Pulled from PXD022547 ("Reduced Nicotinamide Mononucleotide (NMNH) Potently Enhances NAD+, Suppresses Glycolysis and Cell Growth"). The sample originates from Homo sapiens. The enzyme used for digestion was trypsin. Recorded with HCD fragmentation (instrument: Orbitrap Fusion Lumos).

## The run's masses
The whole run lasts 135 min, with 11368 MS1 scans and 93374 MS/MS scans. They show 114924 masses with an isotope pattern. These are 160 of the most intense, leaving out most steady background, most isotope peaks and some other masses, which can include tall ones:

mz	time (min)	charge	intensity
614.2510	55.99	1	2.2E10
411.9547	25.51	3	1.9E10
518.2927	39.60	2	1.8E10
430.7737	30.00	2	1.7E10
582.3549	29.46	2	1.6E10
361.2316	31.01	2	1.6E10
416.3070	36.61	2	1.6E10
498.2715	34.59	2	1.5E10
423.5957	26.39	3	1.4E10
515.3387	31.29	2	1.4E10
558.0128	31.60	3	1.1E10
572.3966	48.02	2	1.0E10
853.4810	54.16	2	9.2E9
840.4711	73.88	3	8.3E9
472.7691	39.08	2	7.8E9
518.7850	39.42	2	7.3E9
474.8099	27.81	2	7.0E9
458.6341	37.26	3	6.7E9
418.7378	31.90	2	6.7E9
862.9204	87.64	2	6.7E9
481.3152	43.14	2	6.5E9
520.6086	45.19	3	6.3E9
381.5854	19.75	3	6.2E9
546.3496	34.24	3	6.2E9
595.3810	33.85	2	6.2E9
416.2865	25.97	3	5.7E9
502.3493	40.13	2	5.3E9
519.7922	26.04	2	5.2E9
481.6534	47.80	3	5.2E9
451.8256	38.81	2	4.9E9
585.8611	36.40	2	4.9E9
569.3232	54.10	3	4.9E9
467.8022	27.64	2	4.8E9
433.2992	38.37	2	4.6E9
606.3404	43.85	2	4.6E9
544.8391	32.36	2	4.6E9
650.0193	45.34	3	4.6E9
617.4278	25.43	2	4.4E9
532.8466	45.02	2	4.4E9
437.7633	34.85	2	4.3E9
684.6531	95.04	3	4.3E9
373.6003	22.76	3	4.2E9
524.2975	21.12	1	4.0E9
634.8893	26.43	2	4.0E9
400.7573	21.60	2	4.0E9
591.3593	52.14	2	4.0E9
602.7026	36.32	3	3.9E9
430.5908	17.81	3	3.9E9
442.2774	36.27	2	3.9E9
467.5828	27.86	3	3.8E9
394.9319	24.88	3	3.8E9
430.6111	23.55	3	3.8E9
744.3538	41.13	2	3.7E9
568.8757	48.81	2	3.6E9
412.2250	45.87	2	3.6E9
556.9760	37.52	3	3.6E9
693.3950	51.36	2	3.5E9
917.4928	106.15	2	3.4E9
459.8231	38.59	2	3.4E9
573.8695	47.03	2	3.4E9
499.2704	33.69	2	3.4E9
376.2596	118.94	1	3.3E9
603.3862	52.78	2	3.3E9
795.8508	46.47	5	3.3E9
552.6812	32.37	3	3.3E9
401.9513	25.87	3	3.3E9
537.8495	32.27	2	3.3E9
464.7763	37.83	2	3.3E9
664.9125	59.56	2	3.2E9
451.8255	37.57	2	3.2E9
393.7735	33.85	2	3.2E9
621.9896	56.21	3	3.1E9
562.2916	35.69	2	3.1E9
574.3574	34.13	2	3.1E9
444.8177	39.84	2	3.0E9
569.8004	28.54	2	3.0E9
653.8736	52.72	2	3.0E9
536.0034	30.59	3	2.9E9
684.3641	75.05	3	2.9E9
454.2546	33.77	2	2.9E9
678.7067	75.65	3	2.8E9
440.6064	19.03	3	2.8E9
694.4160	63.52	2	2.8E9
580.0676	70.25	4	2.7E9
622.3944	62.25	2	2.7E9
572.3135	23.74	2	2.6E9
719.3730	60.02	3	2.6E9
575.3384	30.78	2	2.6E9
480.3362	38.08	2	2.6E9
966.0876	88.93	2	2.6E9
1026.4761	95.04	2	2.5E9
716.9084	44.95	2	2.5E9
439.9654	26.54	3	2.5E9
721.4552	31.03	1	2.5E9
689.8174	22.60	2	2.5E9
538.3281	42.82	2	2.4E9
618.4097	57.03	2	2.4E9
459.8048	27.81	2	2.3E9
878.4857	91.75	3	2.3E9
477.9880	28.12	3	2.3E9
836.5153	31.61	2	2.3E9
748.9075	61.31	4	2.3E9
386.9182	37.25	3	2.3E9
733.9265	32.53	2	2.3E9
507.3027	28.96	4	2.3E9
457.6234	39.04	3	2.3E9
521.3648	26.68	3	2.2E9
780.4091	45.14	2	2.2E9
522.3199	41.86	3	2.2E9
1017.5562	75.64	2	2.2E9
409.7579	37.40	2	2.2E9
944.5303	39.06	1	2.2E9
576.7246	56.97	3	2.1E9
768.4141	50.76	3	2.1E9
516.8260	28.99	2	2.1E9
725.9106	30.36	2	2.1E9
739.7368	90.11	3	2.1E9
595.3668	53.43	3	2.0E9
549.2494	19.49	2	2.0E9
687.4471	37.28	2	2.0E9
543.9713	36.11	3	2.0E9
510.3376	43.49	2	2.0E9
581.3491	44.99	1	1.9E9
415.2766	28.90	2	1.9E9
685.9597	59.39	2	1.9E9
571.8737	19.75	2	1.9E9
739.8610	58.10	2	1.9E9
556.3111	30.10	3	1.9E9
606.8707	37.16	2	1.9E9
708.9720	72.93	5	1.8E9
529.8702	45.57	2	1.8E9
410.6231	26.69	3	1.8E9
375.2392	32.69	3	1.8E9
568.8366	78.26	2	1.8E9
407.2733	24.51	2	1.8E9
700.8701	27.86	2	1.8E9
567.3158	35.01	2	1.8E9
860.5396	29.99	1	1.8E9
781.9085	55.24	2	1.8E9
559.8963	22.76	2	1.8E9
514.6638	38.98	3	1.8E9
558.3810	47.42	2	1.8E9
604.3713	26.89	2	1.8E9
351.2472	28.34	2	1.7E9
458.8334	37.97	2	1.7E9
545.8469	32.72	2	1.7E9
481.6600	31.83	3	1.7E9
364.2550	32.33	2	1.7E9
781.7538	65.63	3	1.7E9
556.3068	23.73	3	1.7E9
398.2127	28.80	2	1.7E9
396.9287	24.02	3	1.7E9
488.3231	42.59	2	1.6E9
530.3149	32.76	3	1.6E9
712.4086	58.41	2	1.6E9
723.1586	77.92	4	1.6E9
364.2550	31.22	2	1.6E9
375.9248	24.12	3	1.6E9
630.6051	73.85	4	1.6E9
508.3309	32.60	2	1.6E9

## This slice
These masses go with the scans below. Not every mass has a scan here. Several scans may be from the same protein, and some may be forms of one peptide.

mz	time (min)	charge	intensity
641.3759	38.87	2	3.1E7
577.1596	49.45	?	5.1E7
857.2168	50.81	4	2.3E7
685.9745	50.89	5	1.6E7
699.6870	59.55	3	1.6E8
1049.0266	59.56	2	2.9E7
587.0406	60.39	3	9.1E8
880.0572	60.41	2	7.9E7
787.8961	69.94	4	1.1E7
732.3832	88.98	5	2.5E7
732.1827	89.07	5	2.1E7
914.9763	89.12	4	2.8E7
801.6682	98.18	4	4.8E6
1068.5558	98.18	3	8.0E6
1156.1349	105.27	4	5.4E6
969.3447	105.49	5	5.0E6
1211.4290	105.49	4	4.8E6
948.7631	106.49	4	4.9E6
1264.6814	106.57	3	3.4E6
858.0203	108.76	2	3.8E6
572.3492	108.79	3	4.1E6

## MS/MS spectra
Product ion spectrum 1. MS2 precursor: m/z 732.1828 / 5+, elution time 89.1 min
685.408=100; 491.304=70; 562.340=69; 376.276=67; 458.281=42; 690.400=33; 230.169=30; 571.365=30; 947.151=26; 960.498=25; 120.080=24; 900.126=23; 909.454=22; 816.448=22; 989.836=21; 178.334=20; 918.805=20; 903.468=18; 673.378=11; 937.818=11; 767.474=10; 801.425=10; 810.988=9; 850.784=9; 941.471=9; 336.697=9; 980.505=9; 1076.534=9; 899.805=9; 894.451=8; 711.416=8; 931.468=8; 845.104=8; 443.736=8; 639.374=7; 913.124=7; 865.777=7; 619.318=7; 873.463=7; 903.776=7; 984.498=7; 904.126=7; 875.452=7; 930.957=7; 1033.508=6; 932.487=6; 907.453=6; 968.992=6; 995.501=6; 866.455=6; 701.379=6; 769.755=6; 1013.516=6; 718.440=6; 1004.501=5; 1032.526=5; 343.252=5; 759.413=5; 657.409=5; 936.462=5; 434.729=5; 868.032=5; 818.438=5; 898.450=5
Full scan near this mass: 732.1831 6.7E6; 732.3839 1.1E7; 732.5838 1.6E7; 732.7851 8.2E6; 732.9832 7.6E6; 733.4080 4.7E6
Peak identities: {"y1 +K[TMT6plex]": 376.276, "y2 +D": 491.304, "y3 +A": 562.340, "y4 +Q": 690.400, "y16+++": 769.755, "y18+++ +NE": 850.784, "y19+++ +F": 899.805, "y20+++ +G": 918.805, "b1 +[TMT6plex]-I": 343.252, "b2 +D": 458.281, "b3 +I": 571.365, "b4 +N": 685.408, "b5 +M": 816.448, "b6 +S": 903.468, "b7 +G": 960.498, "b19+++": 865.777, "b20+++ +M": 909.454, "b21+++ +L": 947.151, "b22+++ +Q": 989.836, "b23+++ +Q": 1032.526, "y4-NH3": 673.378, "y4-H2O++": 336.697, "y5-NH3": 801.425, "a4": 657.409, "immonium F": 120.080, "whole tag": 230.169}
Candidate sequences:
1. [TMT6plex]-IDINMSGFNETDDLK[TMT6plex]RAESMLQQADK[TMT6plex] - 99%
Source protein: Plastin-3 (PLS3, P13797)

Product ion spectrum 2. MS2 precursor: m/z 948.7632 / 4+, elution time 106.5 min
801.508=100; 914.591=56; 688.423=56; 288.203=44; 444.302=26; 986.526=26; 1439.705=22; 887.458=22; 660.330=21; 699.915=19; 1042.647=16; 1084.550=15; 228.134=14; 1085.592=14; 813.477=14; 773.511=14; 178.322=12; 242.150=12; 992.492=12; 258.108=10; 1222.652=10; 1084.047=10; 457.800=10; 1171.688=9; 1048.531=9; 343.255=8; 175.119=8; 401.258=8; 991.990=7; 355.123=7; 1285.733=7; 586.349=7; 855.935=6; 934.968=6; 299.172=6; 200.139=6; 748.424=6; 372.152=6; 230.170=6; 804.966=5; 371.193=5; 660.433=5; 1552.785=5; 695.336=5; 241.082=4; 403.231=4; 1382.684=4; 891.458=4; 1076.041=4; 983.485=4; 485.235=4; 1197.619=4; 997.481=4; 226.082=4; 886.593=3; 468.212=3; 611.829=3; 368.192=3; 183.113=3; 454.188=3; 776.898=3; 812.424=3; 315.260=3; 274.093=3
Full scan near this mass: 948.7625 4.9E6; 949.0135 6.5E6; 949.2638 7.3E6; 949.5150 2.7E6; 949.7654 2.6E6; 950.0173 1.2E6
Peak identities: {"y1 +R": 175.119, "y2 +L": 288.203, "y3 +D": 403.231, "y6 +GAE": 660.330, "y8 +NI": 887.458, "y9 +V": 986.526, "y10 +V": 1085.592, "y11 +H": 1222.652, "y11++": 611.829, "y12 +C[Carbamidomethyl]": 1382.684, "y13 +G": 1439.705, "y14 +I": 1552.785, "y14++": 776.898, "y15++ +A": 812.424, "y16++ +S": 855.935, "y17++ +A": 891.458, "y18++ +S": 934.968, "y19++ +N": 991.990, "y20++ +L": 1048.531, "y21++ +A": 1084.047, "y23++ +NL": 1197.619, "b1 +[TMT6plex]-L": 343.255, "b2 +T": 444.302, "b4 +PF": 688.423, "b5 +I": 801.508, "b6 +I": 914.591, "b7 +Q": 1042.647, "b8 +E": 1171.688, "b9 +N": 1285.733, "y19-NH3++": 983.485, "a1": 315.260, "a5": 773.511, "a6": 886.593, "int(NL-CO)": 200.139, "int(NL)": 228.134, "int(IQ)": 242.150, "int(QE)": 258.108, "int(NLA)": 299.172, "int(IQE)": 371.193, "int(QEN)": 372.152, "int(GC[Carbamidomethyl]HV)": 454.188, "int(IQEN)": 485.235, "whole tag": 230.170, "y19++ M+1": 992.492, "y21++ M+1": 1084.550}
Candidate sequences:
1. [TMT6plex]-LTPFIIQENLNLALNSASAIGC[Carbamidomethyl]HVVNIGAEDLR - 99%
Source protein: Plastin-3 (PLS3, P13797)

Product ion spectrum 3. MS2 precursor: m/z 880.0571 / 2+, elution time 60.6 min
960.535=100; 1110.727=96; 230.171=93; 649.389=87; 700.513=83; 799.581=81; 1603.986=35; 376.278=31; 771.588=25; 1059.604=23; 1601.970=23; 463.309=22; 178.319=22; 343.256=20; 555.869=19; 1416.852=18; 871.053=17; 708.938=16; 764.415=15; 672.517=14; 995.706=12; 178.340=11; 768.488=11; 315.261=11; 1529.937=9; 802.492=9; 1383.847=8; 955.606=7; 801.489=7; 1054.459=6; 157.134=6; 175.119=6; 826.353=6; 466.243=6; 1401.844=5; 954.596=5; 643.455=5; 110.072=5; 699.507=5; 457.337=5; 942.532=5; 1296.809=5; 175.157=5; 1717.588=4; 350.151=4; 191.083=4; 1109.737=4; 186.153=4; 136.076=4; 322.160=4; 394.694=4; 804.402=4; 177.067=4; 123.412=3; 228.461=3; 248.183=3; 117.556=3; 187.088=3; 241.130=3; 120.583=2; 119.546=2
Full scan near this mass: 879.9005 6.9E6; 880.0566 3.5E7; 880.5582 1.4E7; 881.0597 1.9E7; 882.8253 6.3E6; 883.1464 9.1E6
Peak identities: {"y1 +K[TMT6plex]": 376.278, "y2 +S": 463.309, "y3 +W": 649.389, "y4 +D": 764.415, "y6 +PV": 960.535, "y7 +V": 1059.604, "y8 +K[TMT6plex]": 1416.852, "y8++": 708.938, "b1 +[TMT6plex]-I": 343.256, "b2 +K[TMT6plex]": 700.513, "b3 +V": 799.581, "b5 +PV": 995.706, "b6 +D": 1110.727, "b6++": 555.869, "b7 +W": 1296.809, "b8 +S": 1383.847, "y6-H2O": 942.532, "a1": 315.261, "a2": 672.517, "a3": 771.588, "parent-H2O++": 871.053, "int(K[TMT6plex]V)": 457.337, "whole tag": 230.171}
Candidate sequences:
1. [TMT6plex]-IK[TMT6plex]VPVDWSK[TMT6plex] - 99%
Source protein: Plastin-3 (PLS3, P13797)

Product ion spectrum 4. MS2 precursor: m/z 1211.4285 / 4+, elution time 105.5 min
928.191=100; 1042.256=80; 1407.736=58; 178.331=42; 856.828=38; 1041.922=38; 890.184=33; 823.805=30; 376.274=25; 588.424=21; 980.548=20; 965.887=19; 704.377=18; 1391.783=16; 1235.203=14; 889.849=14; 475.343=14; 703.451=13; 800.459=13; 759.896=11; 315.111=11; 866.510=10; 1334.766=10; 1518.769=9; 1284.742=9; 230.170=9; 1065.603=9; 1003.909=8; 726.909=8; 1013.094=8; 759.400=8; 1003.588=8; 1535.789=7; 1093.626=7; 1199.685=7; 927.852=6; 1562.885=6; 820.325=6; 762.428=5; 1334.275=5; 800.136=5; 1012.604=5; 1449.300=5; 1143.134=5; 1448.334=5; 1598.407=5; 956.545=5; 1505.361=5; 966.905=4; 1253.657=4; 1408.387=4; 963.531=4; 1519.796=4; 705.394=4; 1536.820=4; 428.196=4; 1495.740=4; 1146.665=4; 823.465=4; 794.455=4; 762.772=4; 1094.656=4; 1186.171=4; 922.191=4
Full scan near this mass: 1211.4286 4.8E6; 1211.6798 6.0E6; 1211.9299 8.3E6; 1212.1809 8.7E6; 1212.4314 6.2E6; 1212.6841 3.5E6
Peak identities: {"y1 +K[TMT6plex]": 376.274, "y2 +V": 475.343, "y3 +L": 588.424, "y4 +D": 703.451, "y5 +Y": 866.510, "y6 +N": 980.548, "y7 +I": 1093.626, "y8 +C[Carbamidomethyl]": 1253.657, "y10 +PG": 1407.736, "y10++": 704.377, "y11 +Q": 1535.789, "b9++": 726.909, "b12++ +K[TMT6plex]TI": 1012.604, "b15++ +SSS": 1143.134, "b15+++": 762.428, "b16++ +L": 1199.685, "b16+++": 800.136, "b17++ +A": 1235.203, "b17+++": 823.805, "b18++ +V": 1284.742, "b18+++": 856.828, "b19++ +V": 1334.275, "b19+++": 889.849, "b20++ +D": 1391.783, "b20+++": 928.191, "b21++ +L": 1448.334, "b21+++": 965.887, "b22+++ +I": 1003.588, "b23+++ +D": 1041.922, "b24+++ +A": 1065.603, "y6-NH3": 963.531, "y11-NH3": 1518.769, "y11-H2O++": 759.400, "y11-NH3++": 759.896, "int(PGC[Carbamidomethyl])": 315.111, "int(PGC[Carbamidomethyl]I)": 428.196, "whole tag": 230.170, "b19+++ M+1": 890.184, "b23+++ M+1": 1042.256, "b19++ M+1": 1334.766}
Candidate sequences:
1. [TMT6plex]-STSIQSFK[TMT6plex]DK[TMT6plex]TISSSLAVVDLIDAIQPGC[Carbamidomethyl]INYDLVK[TMT6plex] - 98%
Source protein: Plastin-3 (PLS3, P13797)

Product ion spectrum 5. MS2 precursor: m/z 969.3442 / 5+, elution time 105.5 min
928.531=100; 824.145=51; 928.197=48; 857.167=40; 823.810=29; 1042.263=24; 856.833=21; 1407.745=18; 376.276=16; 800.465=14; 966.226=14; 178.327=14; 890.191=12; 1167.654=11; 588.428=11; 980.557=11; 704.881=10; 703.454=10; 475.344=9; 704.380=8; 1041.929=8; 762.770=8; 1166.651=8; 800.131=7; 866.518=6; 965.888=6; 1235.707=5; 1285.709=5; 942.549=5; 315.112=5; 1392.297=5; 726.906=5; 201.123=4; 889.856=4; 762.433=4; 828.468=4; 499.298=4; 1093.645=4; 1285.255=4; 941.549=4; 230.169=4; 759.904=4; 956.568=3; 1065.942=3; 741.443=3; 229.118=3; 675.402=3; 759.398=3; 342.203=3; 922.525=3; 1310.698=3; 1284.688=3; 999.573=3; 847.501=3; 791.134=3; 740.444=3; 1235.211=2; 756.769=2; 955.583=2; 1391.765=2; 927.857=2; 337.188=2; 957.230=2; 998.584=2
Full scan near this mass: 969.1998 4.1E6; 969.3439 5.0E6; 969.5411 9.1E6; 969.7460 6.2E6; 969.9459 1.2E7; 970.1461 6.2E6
The same neutral mass as scan 4, at another charge and at about the same time. Shared peaks include scan 4's y2, y3, y4, y5, y6, y7, y10 and y10++.
Peak identities: {"y1 +K[TMT6plex]": 376.276, "y2 +V": 475.344, "y3 +L": 588.428, "y4 +D": 703.454, "y5 +Y": 866.518, "y6 +N": 980.557, "y7 +I": 1093.645, "y9 +GC[Carbamidomethyl]": 1310.698, "y10 +P": 1407.745, "y10++": 704.380, "b9++": 726.906, "b12+++ +K[TMT6plex]TI": 675.402, "b15+++ +SSS": 762.433, "b16+++ +L": 800.131, "b17++ +A": 1235.211, "b17+++": 823.810, "b18+++ +V": 856.833, "b19+++ +V": 889.856, "b20+++ +D": 928.197, "b21+++ +L": 965.888, "b23+++ +ID": 1041.929, "y11-H2O++": 759.398, "int(PGC[Carbamidomethyl])": 315.112, "int(DLI)": 342.203, "whole tag": 230.169, "y10++ M+1": 704.881, "y11-H2O++ M+1": 759.904, "b15+++ M+1": 762.770, "b16+++ M+1": 800.465, "b17+++ M+1": 824.145, "b18+++ M+1": 857.167, "b19+++ M+1": 890.191, "b20+++ M+1": 928.531, "b21+++ M+1": 966.226, "b23+++ M+1": 1042.263, "b17++ M+1": 1235.707}
Candidate sequences:
1. [TMT6plex]-STSIQSFK[TMT6plex]DK[TMT6plex]TISSSLAVVDLIDAIQPGC[Carbamidomethyl]INYDLVK[TMT6plex] - 99%
Source protein: Plastin-3 (PLS3, P13797)

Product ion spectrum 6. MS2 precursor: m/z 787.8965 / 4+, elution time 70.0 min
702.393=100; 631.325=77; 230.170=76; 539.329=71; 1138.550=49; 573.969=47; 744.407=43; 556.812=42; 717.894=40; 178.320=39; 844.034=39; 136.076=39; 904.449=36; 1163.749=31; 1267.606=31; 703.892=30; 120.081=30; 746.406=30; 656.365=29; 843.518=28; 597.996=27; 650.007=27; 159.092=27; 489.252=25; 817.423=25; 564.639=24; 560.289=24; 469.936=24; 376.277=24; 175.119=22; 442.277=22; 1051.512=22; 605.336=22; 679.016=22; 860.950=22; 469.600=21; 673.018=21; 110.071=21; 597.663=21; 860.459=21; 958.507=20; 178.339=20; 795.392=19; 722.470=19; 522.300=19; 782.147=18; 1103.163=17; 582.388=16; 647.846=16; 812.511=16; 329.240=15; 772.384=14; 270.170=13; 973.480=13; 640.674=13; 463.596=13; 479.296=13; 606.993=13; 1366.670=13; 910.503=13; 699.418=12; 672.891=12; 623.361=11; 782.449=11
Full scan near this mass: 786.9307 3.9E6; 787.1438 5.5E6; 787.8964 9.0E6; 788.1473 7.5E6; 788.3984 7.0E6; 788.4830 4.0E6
Peak identities: none
Candidate sequences: no reliable match

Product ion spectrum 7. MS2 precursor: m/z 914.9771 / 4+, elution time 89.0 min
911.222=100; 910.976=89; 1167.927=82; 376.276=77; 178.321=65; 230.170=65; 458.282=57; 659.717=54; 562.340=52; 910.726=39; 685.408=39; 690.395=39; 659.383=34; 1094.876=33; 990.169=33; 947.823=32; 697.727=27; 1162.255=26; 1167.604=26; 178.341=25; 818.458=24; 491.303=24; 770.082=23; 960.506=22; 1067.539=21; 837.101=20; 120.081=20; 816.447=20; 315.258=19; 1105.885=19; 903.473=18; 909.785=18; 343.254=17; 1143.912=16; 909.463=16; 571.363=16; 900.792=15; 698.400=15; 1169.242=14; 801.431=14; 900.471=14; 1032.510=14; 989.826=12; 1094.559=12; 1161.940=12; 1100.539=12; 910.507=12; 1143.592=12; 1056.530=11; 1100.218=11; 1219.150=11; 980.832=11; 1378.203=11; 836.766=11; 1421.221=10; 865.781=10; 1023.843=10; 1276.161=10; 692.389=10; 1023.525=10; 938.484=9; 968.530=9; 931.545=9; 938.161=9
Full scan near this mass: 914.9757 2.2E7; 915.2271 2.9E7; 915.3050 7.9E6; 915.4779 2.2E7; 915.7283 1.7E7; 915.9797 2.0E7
The same neutral mass as scan 1, in a different charge state and at about the same time. Recurring here: that scan's b19+++, b20+++, b22+++, b23+++, y1, y2, y3 and y4.
Peak identities: {"y1 +K[TMT6plex]": 376.276, "y2 +D": 491.303, "y3 +A": 562.340, "y4 +Q": 690.395, "y5 +Q": 818.458, "y6 +L": 931.545, "y13+++": 659.383, "y14+++ +D": 697.727, "y21++": 1421.221, "y21+++": 947.823, "b1 +[TMT6plex]-I": 343.254, "b2 +D": 458.282, "b3 +I": 571.363, "b4 +N": 685.408, "b5 +M": 816.447, "b6 +S": 903.473, "b7 +G": 960.506, "b16+++": 770.082, "b18+++ +AE": 836.766, "b19+++ +S": 865.781, "b20+++ +M": 909.463, "b22+++ +LQ": 989.826, "b23+++ +Q": 1032.510, "b25+++ +AD": 1094.559, "y5-NH3": 801.431, "b15-H2O++": 1067.539, "a1": 315.258, "parent-NH3++++": 910.726, "immonium F": 120.081, "whole tag": 230.170, "y13+++ M+1": 659.717, "b18+++ M+1": 837.101, "parent-NH3++++ M+1": 910.976, "parent-NH3++++ M+2": 911.222, "b22+++ M+1": 990.169}
Candidate sequences:
1. [TMT6plex]-IDINMSGFNETDDLK[TMT6plex]RAESMLQQADK[TMT6plex] - 99%
Source protein: Plastin-3 (PLS3, P13797)

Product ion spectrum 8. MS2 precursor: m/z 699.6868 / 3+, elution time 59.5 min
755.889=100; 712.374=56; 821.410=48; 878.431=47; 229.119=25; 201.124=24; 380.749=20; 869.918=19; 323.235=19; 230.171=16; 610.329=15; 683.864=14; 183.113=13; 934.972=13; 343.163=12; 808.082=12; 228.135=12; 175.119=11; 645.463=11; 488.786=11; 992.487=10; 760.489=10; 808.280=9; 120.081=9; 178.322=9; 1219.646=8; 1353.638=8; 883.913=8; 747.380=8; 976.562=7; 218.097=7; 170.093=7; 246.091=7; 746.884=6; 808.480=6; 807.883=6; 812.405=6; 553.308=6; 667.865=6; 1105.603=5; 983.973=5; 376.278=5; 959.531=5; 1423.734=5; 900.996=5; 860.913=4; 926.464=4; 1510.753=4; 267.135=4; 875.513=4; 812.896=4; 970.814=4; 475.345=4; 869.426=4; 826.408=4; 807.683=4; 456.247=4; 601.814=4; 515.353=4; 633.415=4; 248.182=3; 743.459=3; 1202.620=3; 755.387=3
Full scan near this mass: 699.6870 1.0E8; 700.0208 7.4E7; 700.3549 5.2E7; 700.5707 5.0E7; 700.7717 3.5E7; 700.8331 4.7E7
Peak identities: {"y1 +R": 175.119, "y3 +LK[TMT6plex]": 645.463, "y3++": 323.235, "y4 +D": 760.489, "y4++": 380.749, "y5 +D": 875.513, "y6 +T": 976.562, "y6++": 488.786, "y7 +E": 1105.603, "y7++": 553.308, "y8 +N": 1219.646, "y8++": 610.329, "y9++ +F": 683.864, "y10 +G": 1423.734, "y10++": 712.374, "y11++ +S": 755.889, "y12++ +M": 821.410, "y13++ +N": 878.431, "y14++ +I": 934.972, "y15++ +D": 992.487, "b2 +ID": 229.119, "b4 +IN": 456.247, "y2-NH3": 515.353, "y4-NH3": 743.459, "y6-NH3": 959.531, "y8-NH3": 1202.620, "y8-NH3++": 601.814, "y11-H2O++": 746.884, "y11-NH3++": 747.380, "y12-H2O++": 812.405, "y12-NH3++": 812.896, "y13-H2O++": 869.426, "y13-NH3++": 869.918, "y14-NH3++": 926.464, "y15-NH3++": 983.973, "a2": 201.124, "int(NM-CO)": 218.097, "int(IN)": 228.135, "int(NM)": 246.091, "int(DIN)": 343.163, "immonium F": 120.081, "whole tag": 230.171}
Candidate sequences:
1. IDINMSGFNETDDLK[TMT6plex]R - 99%
Source protein: Plastin-3 (PLS3, P13797)

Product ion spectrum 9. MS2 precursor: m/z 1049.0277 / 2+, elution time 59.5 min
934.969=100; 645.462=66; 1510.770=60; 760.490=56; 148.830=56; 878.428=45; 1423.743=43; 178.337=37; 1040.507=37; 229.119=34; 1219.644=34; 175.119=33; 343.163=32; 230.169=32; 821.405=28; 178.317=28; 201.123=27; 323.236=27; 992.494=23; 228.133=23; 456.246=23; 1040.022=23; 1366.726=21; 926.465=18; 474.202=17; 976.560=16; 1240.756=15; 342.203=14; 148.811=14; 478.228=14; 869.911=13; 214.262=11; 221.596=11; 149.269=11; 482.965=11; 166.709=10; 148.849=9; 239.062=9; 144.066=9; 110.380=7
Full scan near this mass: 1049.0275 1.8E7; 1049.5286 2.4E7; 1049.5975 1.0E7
The same neutral mass as scan 8, at another charge and at about the same time. Recurring here: that scan's y4, y6, y8, y10, y12++, y13++, y14++ and y15++.
Peak identities: {"y1 +R": 175.119, "y3 +LK[TMT6plex]": 645.462, "y4 +D": 760.490, "y6 +TD": 976.560, "y8 +NE": 1219.644, "y9 +F": 1366.726, "y10 +G": 1423.743, "y11 +S": 1510.770, "y12++ +M": 821.405, "y13++ +N": 878.428, "y14++ +I": 934.969, "y15++ +D": 992.494, "b2 +ID": 229.119, "b3 +I": 342.203, "b4 +N": 456.246, "y13-NH3++": 869.911, "y14-NH3++": 926.465, "a2": 201.123, "parent-H2O++": 1040.022, "parent-NH3++": 1040.507, "int(IN)": 228.133, "int(DIN)": 343.163, "int(DINM)": 474.202, "whole tag": 230.169}
Candidate sequences:
1. IDINMSGFNETDDLK[TMT6plex]R - 99%
Source protein: Plastin-3 (PLS3, P13797)

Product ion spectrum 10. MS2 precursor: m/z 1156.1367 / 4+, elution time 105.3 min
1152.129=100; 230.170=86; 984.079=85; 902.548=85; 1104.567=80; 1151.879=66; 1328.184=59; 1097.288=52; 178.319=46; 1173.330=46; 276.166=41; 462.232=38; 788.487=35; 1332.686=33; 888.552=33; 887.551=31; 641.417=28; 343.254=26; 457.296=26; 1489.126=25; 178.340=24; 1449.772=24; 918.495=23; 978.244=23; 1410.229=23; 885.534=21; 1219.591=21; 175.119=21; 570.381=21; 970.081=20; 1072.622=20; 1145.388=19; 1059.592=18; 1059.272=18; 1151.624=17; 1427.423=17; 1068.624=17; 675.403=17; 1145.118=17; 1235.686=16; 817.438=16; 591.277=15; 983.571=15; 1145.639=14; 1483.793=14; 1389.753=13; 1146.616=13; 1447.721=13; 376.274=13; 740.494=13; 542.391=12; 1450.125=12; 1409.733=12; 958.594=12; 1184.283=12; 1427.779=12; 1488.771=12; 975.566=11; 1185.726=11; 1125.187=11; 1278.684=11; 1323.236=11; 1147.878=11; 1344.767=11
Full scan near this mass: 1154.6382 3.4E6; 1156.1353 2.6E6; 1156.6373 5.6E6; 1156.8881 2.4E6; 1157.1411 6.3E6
Peak identities: {"y1 +R": 175.119, "y2 +T": 276.166, "y4 +GE": 462.232, "y5 +E": 591.277, "y7 +LL": 817.438, "y8 +T": 918.495, "y9 +W": 1104.567, "y10 +D": 1219.591, "y11 +I": 1332.686, "y12 +D": 1447.721, "y21++": 1328.184, "y22++ +Y": 1409.733, "y29+++": 1278.684, "b1 +[TMT6plex]-L": 343.254, "b2 +N": 457.296, "b3 +L": 570.381, "b4 +A": 641.417, "b5 +F": 788.487, "b6 +V": 887.551, "b7 +A": 958.594, "b8 +N": 1072.622, "b9 +L": 1185.726, "b12++ +FNK[TMT6plex]": 902.548, "b13++ +Y": 984.079, "b20+++": 978.244, "b23+++ +NQD": 1097.288, "b25+++ +ID": 1173.330, "b13-NH3++": 975.566, "b15-NH3++": 1059.592, "a3": 542.391, "parent-H2O++++": 1151.624, "parent-NH3++++": 1151.879, "whole tag": 230.170, "b6 M+1": 888.552, "parent-NH3++++ M+1": 1152.129, "y22++ M+1": 1410.229}
Candidate sequences:
1. [TMT6plex]-LNLAFVANLFNK[TMT6plex]YPALTK[TMT6plex]PENQDIDWTLLEGETR - 99%
Source protein: Plastin-3 (PLS3, P13797)

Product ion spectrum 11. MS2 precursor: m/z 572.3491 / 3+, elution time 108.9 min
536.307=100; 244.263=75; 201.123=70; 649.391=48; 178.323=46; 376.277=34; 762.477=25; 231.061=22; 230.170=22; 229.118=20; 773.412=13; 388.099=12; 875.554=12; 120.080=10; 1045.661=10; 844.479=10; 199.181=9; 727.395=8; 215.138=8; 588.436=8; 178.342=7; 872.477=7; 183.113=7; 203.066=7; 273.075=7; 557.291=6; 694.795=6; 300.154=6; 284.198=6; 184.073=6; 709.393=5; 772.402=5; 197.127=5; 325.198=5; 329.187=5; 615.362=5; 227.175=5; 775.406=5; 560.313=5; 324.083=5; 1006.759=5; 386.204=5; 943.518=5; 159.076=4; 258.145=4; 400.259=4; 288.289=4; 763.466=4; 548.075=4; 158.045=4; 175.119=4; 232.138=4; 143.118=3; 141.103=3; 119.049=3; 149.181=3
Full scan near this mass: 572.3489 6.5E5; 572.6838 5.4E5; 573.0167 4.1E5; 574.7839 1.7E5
Peak identities: {"y1 +K[TMT6plex]": 376.277, "y2 +C[Carbamidomethyl]": 536.307, "y3 +I": 649.391, "y3++": 325.198, "y4 +L": 762.477, "y5 +L": 875.554, "y7 +GL": 1045.661, "b2 +DI": 229.118, "b3 +A": 300.154, "b6 +SGL": 557.291, "b8 +IG": 727.395, "b8-H2O": 709.393, "a2": 201.123, "int(AS)": 159.076, "int(LI-CO)": 199.181, "int(LI)": 227.175, "int(SGL)": 258.145, "int(GLI)": 284.198, "whole tag": 230.170}
Candidate sequences:
1. DIASGLIGLLLIC[Carbamidomethyl]K[TMT6plex] - 99%
Source protein: Coagulation factor V (F5, P12259)

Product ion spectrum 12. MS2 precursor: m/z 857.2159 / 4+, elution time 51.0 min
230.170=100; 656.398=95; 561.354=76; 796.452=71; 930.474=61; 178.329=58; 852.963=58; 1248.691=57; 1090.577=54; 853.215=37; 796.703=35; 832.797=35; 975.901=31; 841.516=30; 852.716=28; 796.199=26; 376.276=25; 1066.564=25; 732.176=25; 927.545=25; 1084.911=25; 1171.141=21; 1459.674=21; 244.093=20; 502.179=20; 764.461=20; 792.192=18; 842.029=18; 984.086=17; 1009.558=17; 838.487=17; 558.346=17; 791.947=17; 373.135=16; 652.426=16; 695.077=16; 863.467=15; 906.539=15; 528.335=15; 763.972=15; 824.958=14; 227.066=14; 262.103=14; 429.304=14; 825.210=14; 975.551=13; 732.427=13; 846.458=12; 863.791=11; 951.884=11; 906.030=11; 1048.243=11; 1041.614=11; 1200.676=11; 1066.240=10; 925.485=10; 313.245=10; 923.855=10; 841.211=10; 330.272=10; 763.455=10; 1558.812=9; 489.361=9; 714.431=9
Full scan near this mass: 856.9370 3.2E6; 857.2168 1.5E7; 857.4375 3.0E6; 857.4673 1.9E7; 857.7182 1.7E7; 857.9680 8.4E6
Peak identities: {"y1 +K[TMT6plex]": 376.276, "y2 +I": 489.361, "y3 +Y": 652.426, "y5 +GE": 838.487, "y8++ +K[TMT6plex]K[TMT6plex]E": 841.516, "y8+++": 561.354, "y10++ +GD": 927.545, "y11++ +L": 984.086, "y11+++": 656.398, "y12++ +D": 1041.614, "y16++": 1248.691, "y16+++": 832.797, "y17+++ +K[TMT6plex]": 951.884, "y18+++ +A": 975.551, "y20++++ +QE": 796.199, "y21++++ +D": 824.958, "b3 +[Acetyl]-SDQ": 373.135, "b4 +E": 502.179, "b6 +AK[TMT6plex]": 930.474, "b11": 1459.674, "b17+++": 863.467, "b19+++ +GE": 925.485, "y4-H2O": 763.455, "b2-H2O": 227.066, "parent-H2O++++": 852.716, "parent-NH3++++": 852.963, "int(DQ)": 244.093, "int(AK[TMT6plex])": 429.304, "int(EAK[TMT6plex])": 558.346, "whole tag": 230.170, "y20++++ M+1": 796.452, "y20++++ M+2": 796.703, "y21++++ M+1": 825.210, "parent-NH3++++ M+1": 853.215}
Candidate sequences:
1. [Acetyl]-SDQEAK[TMT6plex]PSTEDLGDK[TMT6plex]K[TMT6plex]EGEYIK[TMT6plex] - 99%
Source protein: Small ubiquitin-related modifier 1 (SUMO1, P63165)

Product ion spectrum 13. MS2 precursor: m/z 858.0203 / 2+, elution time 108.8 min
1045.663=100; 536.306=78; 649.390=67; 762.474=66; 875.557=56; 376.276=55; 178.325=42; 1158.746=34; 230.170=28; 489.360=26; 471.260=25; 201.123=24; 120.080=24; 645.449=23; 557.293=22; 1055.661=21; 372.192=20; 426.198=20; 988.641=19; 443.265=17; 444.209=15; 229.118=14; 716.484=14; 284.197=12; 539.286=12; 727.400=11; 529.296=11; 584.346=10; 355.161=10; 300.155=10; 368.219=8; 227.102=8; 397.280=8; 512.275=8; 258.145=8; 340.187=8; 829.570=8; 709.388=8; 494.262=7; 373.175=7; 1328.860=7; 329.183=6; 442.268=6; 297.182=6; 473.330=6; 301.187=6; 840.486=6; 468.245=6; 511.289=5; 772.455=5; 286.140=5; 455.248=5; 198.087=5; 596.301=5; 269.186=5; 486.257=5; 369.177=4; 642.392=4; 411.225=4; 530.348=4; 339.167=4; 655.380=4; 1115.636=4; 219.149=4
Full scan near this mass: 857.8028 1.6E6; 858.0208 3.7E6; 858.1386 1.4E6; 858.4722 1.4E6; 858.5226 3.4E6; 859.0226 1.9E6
The same neutral mass as scan 11, at another charge and at about the same time. Recurring here: scan 11's b6, b8, y1, y2, y3, y4, y5 and y7.
Peak identities: {"y1 +K[TMT6plex]": 376.276, "y2 +C[Carbamidomethyl]": 536.306, "y3 +I": 649.390, "y4 +L": 762.474, "y5 +L": 875.557, "y6 +L": 988.641, "y7 +G": 1045.663, "y8 +I": 1158.746, "y10 +GL": 1328.860, "b2 +DI": 229.118, "b3 +A": 300.155, "b5 +SG": 444.209, "b6 +L": 557.293, "b8 +IG": 727.400, "b9 +L": 840.486, "b4-H2O": 369.177, "b5-H2O": 426.198, "b6-H2O": 539.286, "b8-H2O": 709.388, "a2": 201.123, "a6": 529.296, "int(SGL)": 258.145, "int(GLI)": 284.197, "int(IASG)": 329.183, "int(LIGL)": 397.280, "whole tag": 230.170}
Candidate sequences:
1. DIASGLIGLLLIC[Carbamidomethyl]K[TMT6plex] - 99%
Source protein: Coagulation factor V (F5, P12259)

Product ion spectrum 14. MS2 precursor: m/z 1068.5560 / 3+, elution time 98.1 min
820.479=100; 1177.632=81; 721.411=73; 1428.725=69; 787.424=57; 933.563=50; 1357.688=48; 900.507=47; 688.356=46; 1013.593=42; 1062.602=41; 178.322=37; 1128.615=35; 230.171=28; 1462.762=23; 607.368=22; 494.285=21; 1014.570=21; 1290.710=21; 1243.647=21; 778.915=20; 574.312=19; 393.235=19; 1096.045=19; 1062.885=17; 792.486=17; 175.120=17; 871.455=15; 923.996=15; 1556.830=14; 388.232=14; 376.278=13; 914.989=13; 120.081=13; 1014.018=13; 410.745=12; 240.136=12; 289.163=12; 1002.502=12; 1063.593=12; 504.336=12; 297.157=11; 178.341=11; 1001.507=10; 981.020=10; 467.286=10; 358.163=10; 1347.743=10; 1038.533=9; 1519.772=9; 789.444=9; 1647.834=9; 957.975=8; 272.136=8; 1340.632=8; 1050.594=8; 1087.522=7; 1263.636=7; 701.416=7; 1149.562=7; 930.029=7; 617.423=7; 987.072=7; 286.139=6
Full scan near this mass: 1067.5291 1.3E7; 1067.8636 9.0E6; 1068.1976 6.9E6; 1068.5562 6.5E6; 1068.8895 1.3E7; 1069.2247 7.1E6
Peak identities: {"y1 +R": 175.120, "y2 +N": 289.163, "y3 +V": 388.232, "y4 +W": 574.312, "y5 +N": 688.356, "y6 +V": 787.424, "y7 +I": 900.507, "y8 +I": 1013.593, "y9 +D": 1128.615, "y10 +D": 1243.647, "y11 +N": 1357.688, "y12 +A": 1428.725, "b15++": 923.996, "b16++ +N": 981.020, "b17++ +D": 1038.533, "b18++ +D": 1096.045, "y2-NH3": 272.136, "b15-H2O++": 914.989, "b18-NH3++": 1087.522, "parent-NH3+++": 1062.885, "int(DLG)": 286.139, "int(LED)": 358.163, "whole tag": 230.171}
Candidate sequences:
1. YTLNVLEDLGDGQK[TMT6plex]ANDDIIVNWVNR - 90%
Source protein: Plastin-3 (PLS3, P13797)

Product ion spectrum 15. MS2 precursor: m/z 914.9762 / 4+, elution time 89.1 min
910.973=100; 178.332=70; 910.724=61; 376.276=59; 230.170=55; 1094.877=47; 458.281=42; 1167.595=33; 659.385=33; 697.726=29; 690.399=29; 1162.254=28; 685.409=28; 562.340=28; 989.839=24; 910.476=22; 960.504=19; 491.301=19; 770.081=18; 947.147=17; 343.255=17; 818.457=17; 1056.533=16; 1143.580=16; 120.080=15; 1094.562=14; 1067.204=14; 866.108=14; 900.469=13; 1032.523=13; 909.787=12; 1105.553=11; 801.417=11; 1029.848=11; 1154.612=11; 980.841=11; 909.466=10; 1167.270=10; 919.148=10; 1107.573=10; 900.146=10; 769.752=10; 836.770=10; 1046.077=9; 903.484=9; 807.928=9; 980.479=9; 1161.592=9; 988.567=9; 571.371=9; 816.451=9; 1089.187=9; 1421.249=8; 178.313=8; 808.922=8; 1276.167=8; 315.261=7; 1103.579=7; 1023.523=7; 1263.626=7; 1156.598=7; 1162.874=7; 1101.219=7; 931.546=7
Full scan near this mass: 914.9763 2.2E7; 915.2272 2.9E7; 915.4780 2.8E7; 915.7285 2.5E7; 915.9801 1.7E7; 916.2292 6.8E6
The same neutral mass as scan 1, at another charge and at about the same time. The peaks in common include scan 1's b21+++, b22+++, b23+++, y1, y2, y3, y4 and y16+++.
Peak identities: {"y1 +K[TMT6plex]": 376.276, "y2 +D": 491.301, "y3 +A": 562.340, "y4 +Q": 690.399, "y5 +Q": 818.457, "y6 +L": 931.546, "y13++": 988.567, "y13+++": 659.385, "y14++ +D": 1046.077, "y14+++": 697.726, "y16+++ +TD": 769.752, "y21++": 1421.249, "y24+++ +INM": 1067.204, "y25+++ +D": 1105.553, "b1 +[TMT6plex]-I": 343.255, "b2 +D": 458.281, "b3 +I": 571.371, "b4 +N": 685.409, "b5 +M": 816.451, "b6 +S": 903.484, "b7 +G": 960.504, "b8 +F": 1107.573, "b16++": 1154.612, "b16+++": 770.081, "b18+++ +AE": 836.770, "b20+++ +SM": 909.466, "b21+++ +L": 947.147, "b22+++ +Q": 989.839, "b23+++ +Q": 1032.523, "b25+++ +AD": 1094.562, "a1": 315.261, "parent-H2O++++": 910.476, "parent-NH3++++": 910.724, "immonium F": 120.080, "whole tag": 230.170, "parent-NH3++++ M+1": 910.973}
Candidate sequences:
1. [TMT6plex]-IDINMSGFNETDDLK[TMT6plex]RAESMLQQADK[TMT6plex] - 99%
Source protein: Plastin-3 (PLS3, P13797)

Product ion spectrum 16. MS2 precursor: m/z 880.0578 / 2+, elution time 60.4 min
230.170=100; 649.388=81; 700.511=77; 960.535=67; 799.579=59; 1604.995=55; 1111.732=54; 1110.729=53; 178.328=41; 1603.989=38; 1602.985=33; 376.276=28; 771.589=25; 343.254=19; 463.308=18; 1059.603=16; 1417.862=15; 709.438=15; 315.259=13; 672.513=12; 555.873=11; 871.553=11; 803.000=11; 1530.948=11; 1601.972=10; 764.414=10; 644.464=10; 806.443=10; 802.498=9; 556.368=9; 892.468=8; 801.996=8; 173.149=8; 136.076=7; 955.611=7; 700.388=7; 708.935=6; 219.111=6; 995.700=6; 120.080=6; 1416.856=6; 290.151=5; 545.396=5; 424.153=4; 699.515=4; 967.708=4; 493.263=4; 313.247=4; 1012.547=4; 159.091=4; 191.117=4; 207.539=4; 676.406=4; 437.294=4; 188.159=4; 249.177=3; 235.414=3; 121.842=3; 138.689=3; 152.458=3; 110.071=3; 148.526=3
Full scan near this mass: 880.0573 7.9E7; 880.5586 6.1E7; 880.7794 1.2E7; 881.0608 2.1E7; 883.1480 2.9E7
The same precursor as scan 3 and at about the same time. The peaks in common include scan 3's y1, y2, y3, y4, y6, y7, y8 and y8++.
Peak identities: {"y1 +K[TMT6plex]": 376.276, "y2 +S": 463.308, "y3 +W": 649.388, "y4 +D": 764.414, "y6 +PV": 960.535, "y7 +V": 1059.603, "y8 +K[TMT6plex]": 1416.856, "y8++": 708.935, "b1 +[TMT6plex]-I": 343.254, "b2 +K[TMT6plex]": 700.511, "b3 +V": 799.579, "b5 +PV": 995.700, "b6 +D": 1110.729, "b6++": 555.873, "a1": 315.259, "a2": 672.513, "a3": 771.589, "a5": 967.708, "parent-NH3++": 871.553, "immonium W": 159.091, "whole tag": 230.170, "b6 M+1": 1111.732}
Candidate sequences:
1. [TMT6plex]-IK[TMT6plex]VPVDWSK[TMT6plex] - 99%
Source protein: Plastin-3 (PLS3, P13797)

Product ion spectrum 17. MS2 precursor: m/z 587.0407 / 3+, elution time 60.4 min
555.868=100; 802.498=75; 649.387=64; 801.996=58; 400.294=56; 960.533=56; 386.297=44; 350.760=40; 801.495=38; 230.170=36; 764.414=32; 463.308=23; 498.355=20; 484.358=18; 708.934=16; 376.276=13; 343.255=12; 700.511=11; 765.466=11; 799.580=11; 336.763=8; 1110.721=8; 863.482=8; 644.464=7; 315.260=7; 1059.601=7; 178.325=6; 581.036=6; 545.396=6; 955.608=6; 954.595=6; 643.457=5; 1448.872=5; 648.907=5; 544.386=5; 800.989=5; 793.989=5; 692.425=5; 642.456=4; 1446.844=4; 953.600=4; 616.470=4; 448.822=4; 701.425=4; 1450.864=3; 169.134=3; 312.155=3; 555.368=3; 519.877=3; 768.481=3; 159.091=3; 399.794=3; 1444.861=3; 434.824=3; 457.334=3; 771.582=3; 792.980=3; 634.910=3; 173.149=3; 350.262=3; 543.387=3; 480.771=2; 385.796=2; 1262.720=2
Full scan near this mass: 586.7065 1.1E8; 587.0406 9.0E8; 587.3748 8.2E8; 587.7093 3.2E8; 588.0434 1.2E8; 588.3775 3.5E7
Same neutral mass as scan 3, in a different charge state and at about the same time. The peaks in common include scan 3's b6++, y1, y2, y3, y4, y6, y7 and y8++.
Peak identities: {"y1 +K[TMT6plex]": 376.276, "y2 +S": 463.308, "y3 +W": 649.387, "y4 +D": 764.414, "y5 +V": 863.482, "y6 +P": 960.533, "y6++": 480.771, "y7 +V": 1059.601, "y8++ +K[TMT6plex]": 708.934, "b1 +[TMT6plex]-I": 343.255, "b2 +K[TMT6plex]": 700.511, "b2++": 350.760, "b3 +V": 799.580, "b3++": 400.294, "b4++ +P": 448.822, "b5++ +V": 498.355, "b6 +D": 1110.721, "b6++": 555.868, "b7++ +W": 648.907, "b8++ +S": 692.425, "a1": 315.260, "a3": 771.582, "parent-H2O+++": 581.036, "int(PVD)": 312.155, "int(K[TMT6plex]V)": 457.334, "immonium W": 159.091, "whole tag": 230.170}
Candidate sequences:
1. [TMT6plex]-IK[TMT6plex]VPVDWSK[TMT6plex] - 99%
Source protein: Plastin-3 (PLS3, P13797)

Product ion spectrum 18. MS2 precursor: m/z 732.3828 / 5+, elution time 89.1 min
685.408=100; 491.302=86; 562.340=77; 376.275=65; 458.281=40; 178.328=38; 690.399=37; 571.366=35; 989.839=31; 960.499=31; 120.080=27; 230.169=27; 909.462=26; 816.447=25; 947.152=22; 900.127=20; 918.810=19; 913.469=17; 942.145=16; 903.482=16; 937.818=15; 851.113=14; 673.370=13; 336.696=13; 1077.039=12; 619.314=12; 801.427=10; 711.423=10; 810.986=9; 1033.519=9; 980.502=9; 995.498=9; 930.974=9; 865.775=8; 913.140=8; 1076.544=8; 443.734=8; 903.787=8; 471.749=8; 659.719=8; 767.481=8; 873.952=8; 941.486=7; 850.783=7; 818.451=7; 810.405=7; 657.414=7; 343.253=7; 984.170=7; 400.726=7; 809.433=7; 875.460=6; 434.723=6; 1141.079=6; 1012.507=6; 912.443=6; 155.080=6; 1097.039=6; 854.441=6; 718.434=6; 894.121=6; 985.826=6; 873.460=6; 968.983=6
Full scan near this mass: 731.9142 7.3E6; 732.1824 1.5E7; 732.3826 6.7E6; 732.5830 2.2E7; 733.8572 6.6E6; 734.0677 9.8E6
Peak identities: {"y1 +K[TMT6plex]": 376.275, "y2 +D": 491.302, "y3 +A": 562.340, "y4 +Q": 690.399, "y5 +Q": 818.451, "y18+++": 850.783, "y20+++ +GF": 918.810, "b1 +[TMT6plex]-I": 343.253, "b2 +D": 458.281, "b3 +I": 571.366, "b4 +N": 685.408, "b5 +M": 816.447, "b6 +S": 903.482, "b7 +G": 960.499, "b15++": 1076.544, "b19+++": 865.775, "b20+++ +M": 909.462, "b21+++ +L": 947.152, "b22+++ +Q": 989.839, "y4-NH3": 673.370, "y4-H2O++": 336.696, "y5-NH3": 801.427, "y5-H2O++": 400.726, "a4": 657.414, "immonium F": 120.080, "whole tag": 230.169, "y18+++ M+1": 851.113, "b15++ M+1": 1077.039}
Candidate sequences:
1. [TMT6plex]-IDINMSGFNETDDLK[TMT6plex]RAESMLQQADK[TMT6plex] isolated at M+1 - 98%
Source protein: Plastin-3 (PLS3, P13797)

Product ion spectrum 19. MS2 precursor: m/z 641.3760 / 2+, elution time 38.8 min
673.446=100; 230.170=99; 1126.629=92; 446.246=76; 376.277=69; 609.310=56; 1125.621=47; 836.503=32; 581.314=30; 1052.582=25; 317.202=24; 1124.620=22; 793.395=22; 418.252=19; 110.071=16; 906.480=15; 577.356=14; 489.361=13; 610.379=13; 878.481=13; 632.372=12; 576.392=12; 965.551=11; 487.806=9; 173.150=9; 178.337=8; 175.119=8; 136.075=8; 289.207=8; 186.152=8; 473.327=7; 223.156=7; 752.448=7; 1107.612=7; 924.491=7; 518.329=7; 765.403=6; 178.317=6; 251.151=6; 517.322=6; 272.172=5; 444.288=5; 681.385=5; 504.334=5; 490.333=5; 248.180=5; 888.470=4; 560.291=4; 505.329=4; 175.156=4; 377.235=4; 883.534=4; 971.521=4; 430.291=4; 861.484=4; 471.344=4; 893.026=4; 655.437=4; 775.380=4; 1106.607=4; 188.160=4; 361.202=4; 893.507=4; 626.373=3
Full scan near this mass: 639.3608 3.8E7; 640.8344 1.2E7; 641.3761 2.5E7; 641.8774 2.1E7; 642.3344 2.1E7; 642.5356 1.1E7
Peak identities: {"y1 +K[TMT6plex]": 376.277, "y2 +I": 489.361, "y3 +S": 576.392, "y4 +P": 673.446, "y5 +Y": 836.503, "y6 +E": 965.551, "b1 +[TMT6plex]-S": 317.202, "b2 +E": 446.246, "b3 +Y": 609.310, "b5 +PS": 793.395, "b6 +I": 906.480, "y4-H2O": 655.437, "b5-H2O": 775.380, "b6-H2O": 888.470, "a1": 289.207, "a2": 418.252, "a3": 581.314, "a5": 765.403, "a6": 878.481, "parent-H2O++": 632.372, "immonium Y": 136.075, "whole tag": 230.170}
Candidate sequences:
1. [TMT6plex]-SEYPSIK[TMT6plex] - 99%
Source protein: NPC intracellular cholesterol transporter 2 (NPC2, P61916)

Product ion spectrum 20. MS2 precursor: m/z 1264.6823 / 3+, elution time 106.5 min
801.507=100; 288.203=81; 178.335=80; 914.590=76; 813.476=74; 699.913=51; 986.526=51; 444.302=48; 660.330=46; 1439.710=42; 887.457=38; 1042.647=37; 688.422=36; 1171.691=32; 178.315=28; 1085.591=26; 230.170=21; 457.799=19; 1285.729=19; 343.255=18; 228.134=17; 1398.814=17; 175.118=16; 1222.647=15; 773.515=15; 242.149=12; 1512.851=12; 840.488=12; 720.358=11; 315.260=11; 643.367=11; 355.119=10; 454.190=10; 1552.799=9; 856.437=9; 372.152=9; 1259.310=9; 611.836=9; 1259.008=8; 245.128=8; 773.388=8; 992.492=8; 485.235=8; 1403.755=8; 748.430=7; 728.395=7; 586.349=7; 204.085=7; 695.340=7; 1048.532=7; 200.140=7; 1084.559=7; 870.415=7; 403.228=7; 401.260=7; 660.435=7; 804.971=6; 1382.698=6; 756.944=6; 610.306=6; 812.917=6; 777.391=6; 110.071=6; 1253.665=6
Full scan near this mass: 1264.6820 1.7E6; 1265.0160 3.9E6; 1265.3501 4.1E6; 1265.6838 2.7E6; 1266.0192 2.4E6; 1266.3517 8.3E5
The same neutral mass as scan 2, at another charge and at about the same time. Recurring here: that scan's y9, y10, y11, y11++, y12, y13, y14 and y20++.
Peak identities: {"y1 +R": 175.118, "y2 +L": 288.203, "y3 +D": 403.228, "y6 +GAE": 660.330, "y8 +NI": 887.457, "y9 +V": 986.526, "y10 +V": 1085.591, "y11 +H": 1222.647, "y11++": 611.836, "y12 +C[Carbamidomethyl]": 1382.698, "y13 +G": 1439.710, "y13++": 720.358, "y14 +I": 1552.799, "y20++": 1048.532, "y30+++": 1084.559, "b1 +[TMT6plex]-L": 343.255, "b2 +T": 444.302, "b4 +PF": 688.422, "b5 +I": 801.507, "b6 +I": 914.590, "b7 +Q": 1042.647, "b8 +E": 1171.691, "b9 +N": 1285.729, "b10 +L": 1398.814, "b11 +N": 1512.851, "b24++": 1403.755, "a1": 315.260, "a5": 773.515, "parent-NH3+++": 1259.008, "int(NL-CO)": 200.140, "int(NL)": 228.134, "int(IQ)": 242.149, "int(PF)": 245.128, "int(GC[Carbamidomethyl]H)": 355.119, "int(QEN)": 372.152, "int(IQEN)": 485.235, "int(PFIIQE)": 728.395, "immonium H": 110.071, "whole tag": 230.170}
Candidate sequences:
1. [TMT6plex]-LTPFIIQENLNLALNSASAIGC[Carbamidomethyl]HVVNIGAEDLR - 99%
Source protein: Plastin-3 (PLS3, P13797)

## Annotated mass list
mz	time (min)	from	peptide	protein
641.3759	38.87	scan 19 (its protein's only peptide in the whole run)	[TMT6plex]-SEYPSIK[TMT6plex]	NPC2 (rests on one peptide)
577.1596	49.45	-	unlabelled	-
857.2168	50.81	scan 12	[Acetyl]-SDQEAK[TMT6plex]PSTEDLGDK[TMT6plex]K[TMT6plex]EGEYIK[TMT6plex]	SUMO1
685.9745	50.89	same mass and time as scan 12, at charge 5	[Acetyl]-SDQEAK[TMT6plex]PSTEDLGDK[TMT6plex]K[TMT6plex]EGEYIK[TMT6plex]	SUMO1
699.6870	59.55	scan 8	IDINMSGFNETDDLK[TMT6plex]R	PLS3
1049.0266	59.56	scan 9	IDINMSGFNETDDLK[TMT6plex]R	PLS3
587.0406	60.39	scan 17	[TMT6plex]-IK[TMT6plex]VPVDWSK[TMT6plex]	PLS3
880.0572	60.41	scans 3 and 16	[TMT6plex]-IK[TMT6plex]VPVDWSK[TMT6plex]	PLS3
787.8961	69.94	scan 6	unlabelled	-
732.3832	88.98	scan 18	[TMT6plex]-IDINMSGFNETDDLK[TMT6plex]RAESMLQQADK[TMT6plex] isolated at M+1	PLS3
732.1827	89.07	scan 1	[TMT6plex]-IDINMSGFNETDDLK[TMT6plex]RAESMLQQADK[TMT6plex]	PLS3
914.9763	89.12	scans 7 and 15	[TMT6plex]-IDINMSGFNETDDLK[TMT6plex]RAESMLQQADK[TMT6plex]	PLS3
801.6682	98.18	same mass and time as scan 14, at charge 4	YTLNVLEDLGDGQK[TMT6plex]ANDDIIVNWVNR	PLS3
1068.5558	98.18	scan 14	YTLNVLEDLGDGQK[TMT6plex]ANDDIIVNWVNR	PLS3
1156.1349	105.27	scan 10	[TMT6plex]-LNLAFVANLFNK[TMT6plex]YPALTK[TMT6plex]PENQDIDWTLLEGETR	PLS3
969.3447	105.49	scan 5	[TMT6plex]-STSIQSFK[TMT6plex]DK[TMT6plex]TISSSLAVVDLIDAIQPGC[Carbamidomethyl]INYDLVK[TMT6plex]	PLS3
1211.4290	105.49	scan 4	[TMT6plex]-STSIQSFK[TMT6plex]DK[TMT6plex]TISSSLAVVDLIDAIQPGC[Carbamidomethyl]INYDLVK[TMT6plex]	PLS3
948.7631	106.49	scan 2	[TMT6plex]-LTPFIIQENLNLALNSASAIGC[Carbamidomethyl]HVVNIGAEDLR	PLS3
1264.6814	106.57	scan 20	[TMT6plex]-LTPFIIQENLNLALNSASAIGC[Carbamidomethyl]HVVNIGAEDLR	PLS3
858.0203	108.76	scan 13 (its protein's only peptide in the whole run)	DIASGLIGLLLIC[Carbamidomethyl]K[TMT6plex]	F5 (rests on one peptide)
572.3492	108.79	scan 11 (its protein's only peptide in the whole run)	DIASGLIGLLLIC[Carbamidomethyl]K[TMT6plex]	F5 (rests on one peptide)

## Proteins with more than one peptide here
- Scans 1, 2, 3, 4, 5, 7, 8, 9, 10, 14, 15, 16, 17, 18 and 20: 7 peptides of Plastin-3 (PLS3, P13797). These scans cover residues 188-220, 321-346, 365-398, 436-444, 505-530 and 538-573 of its 630 residues.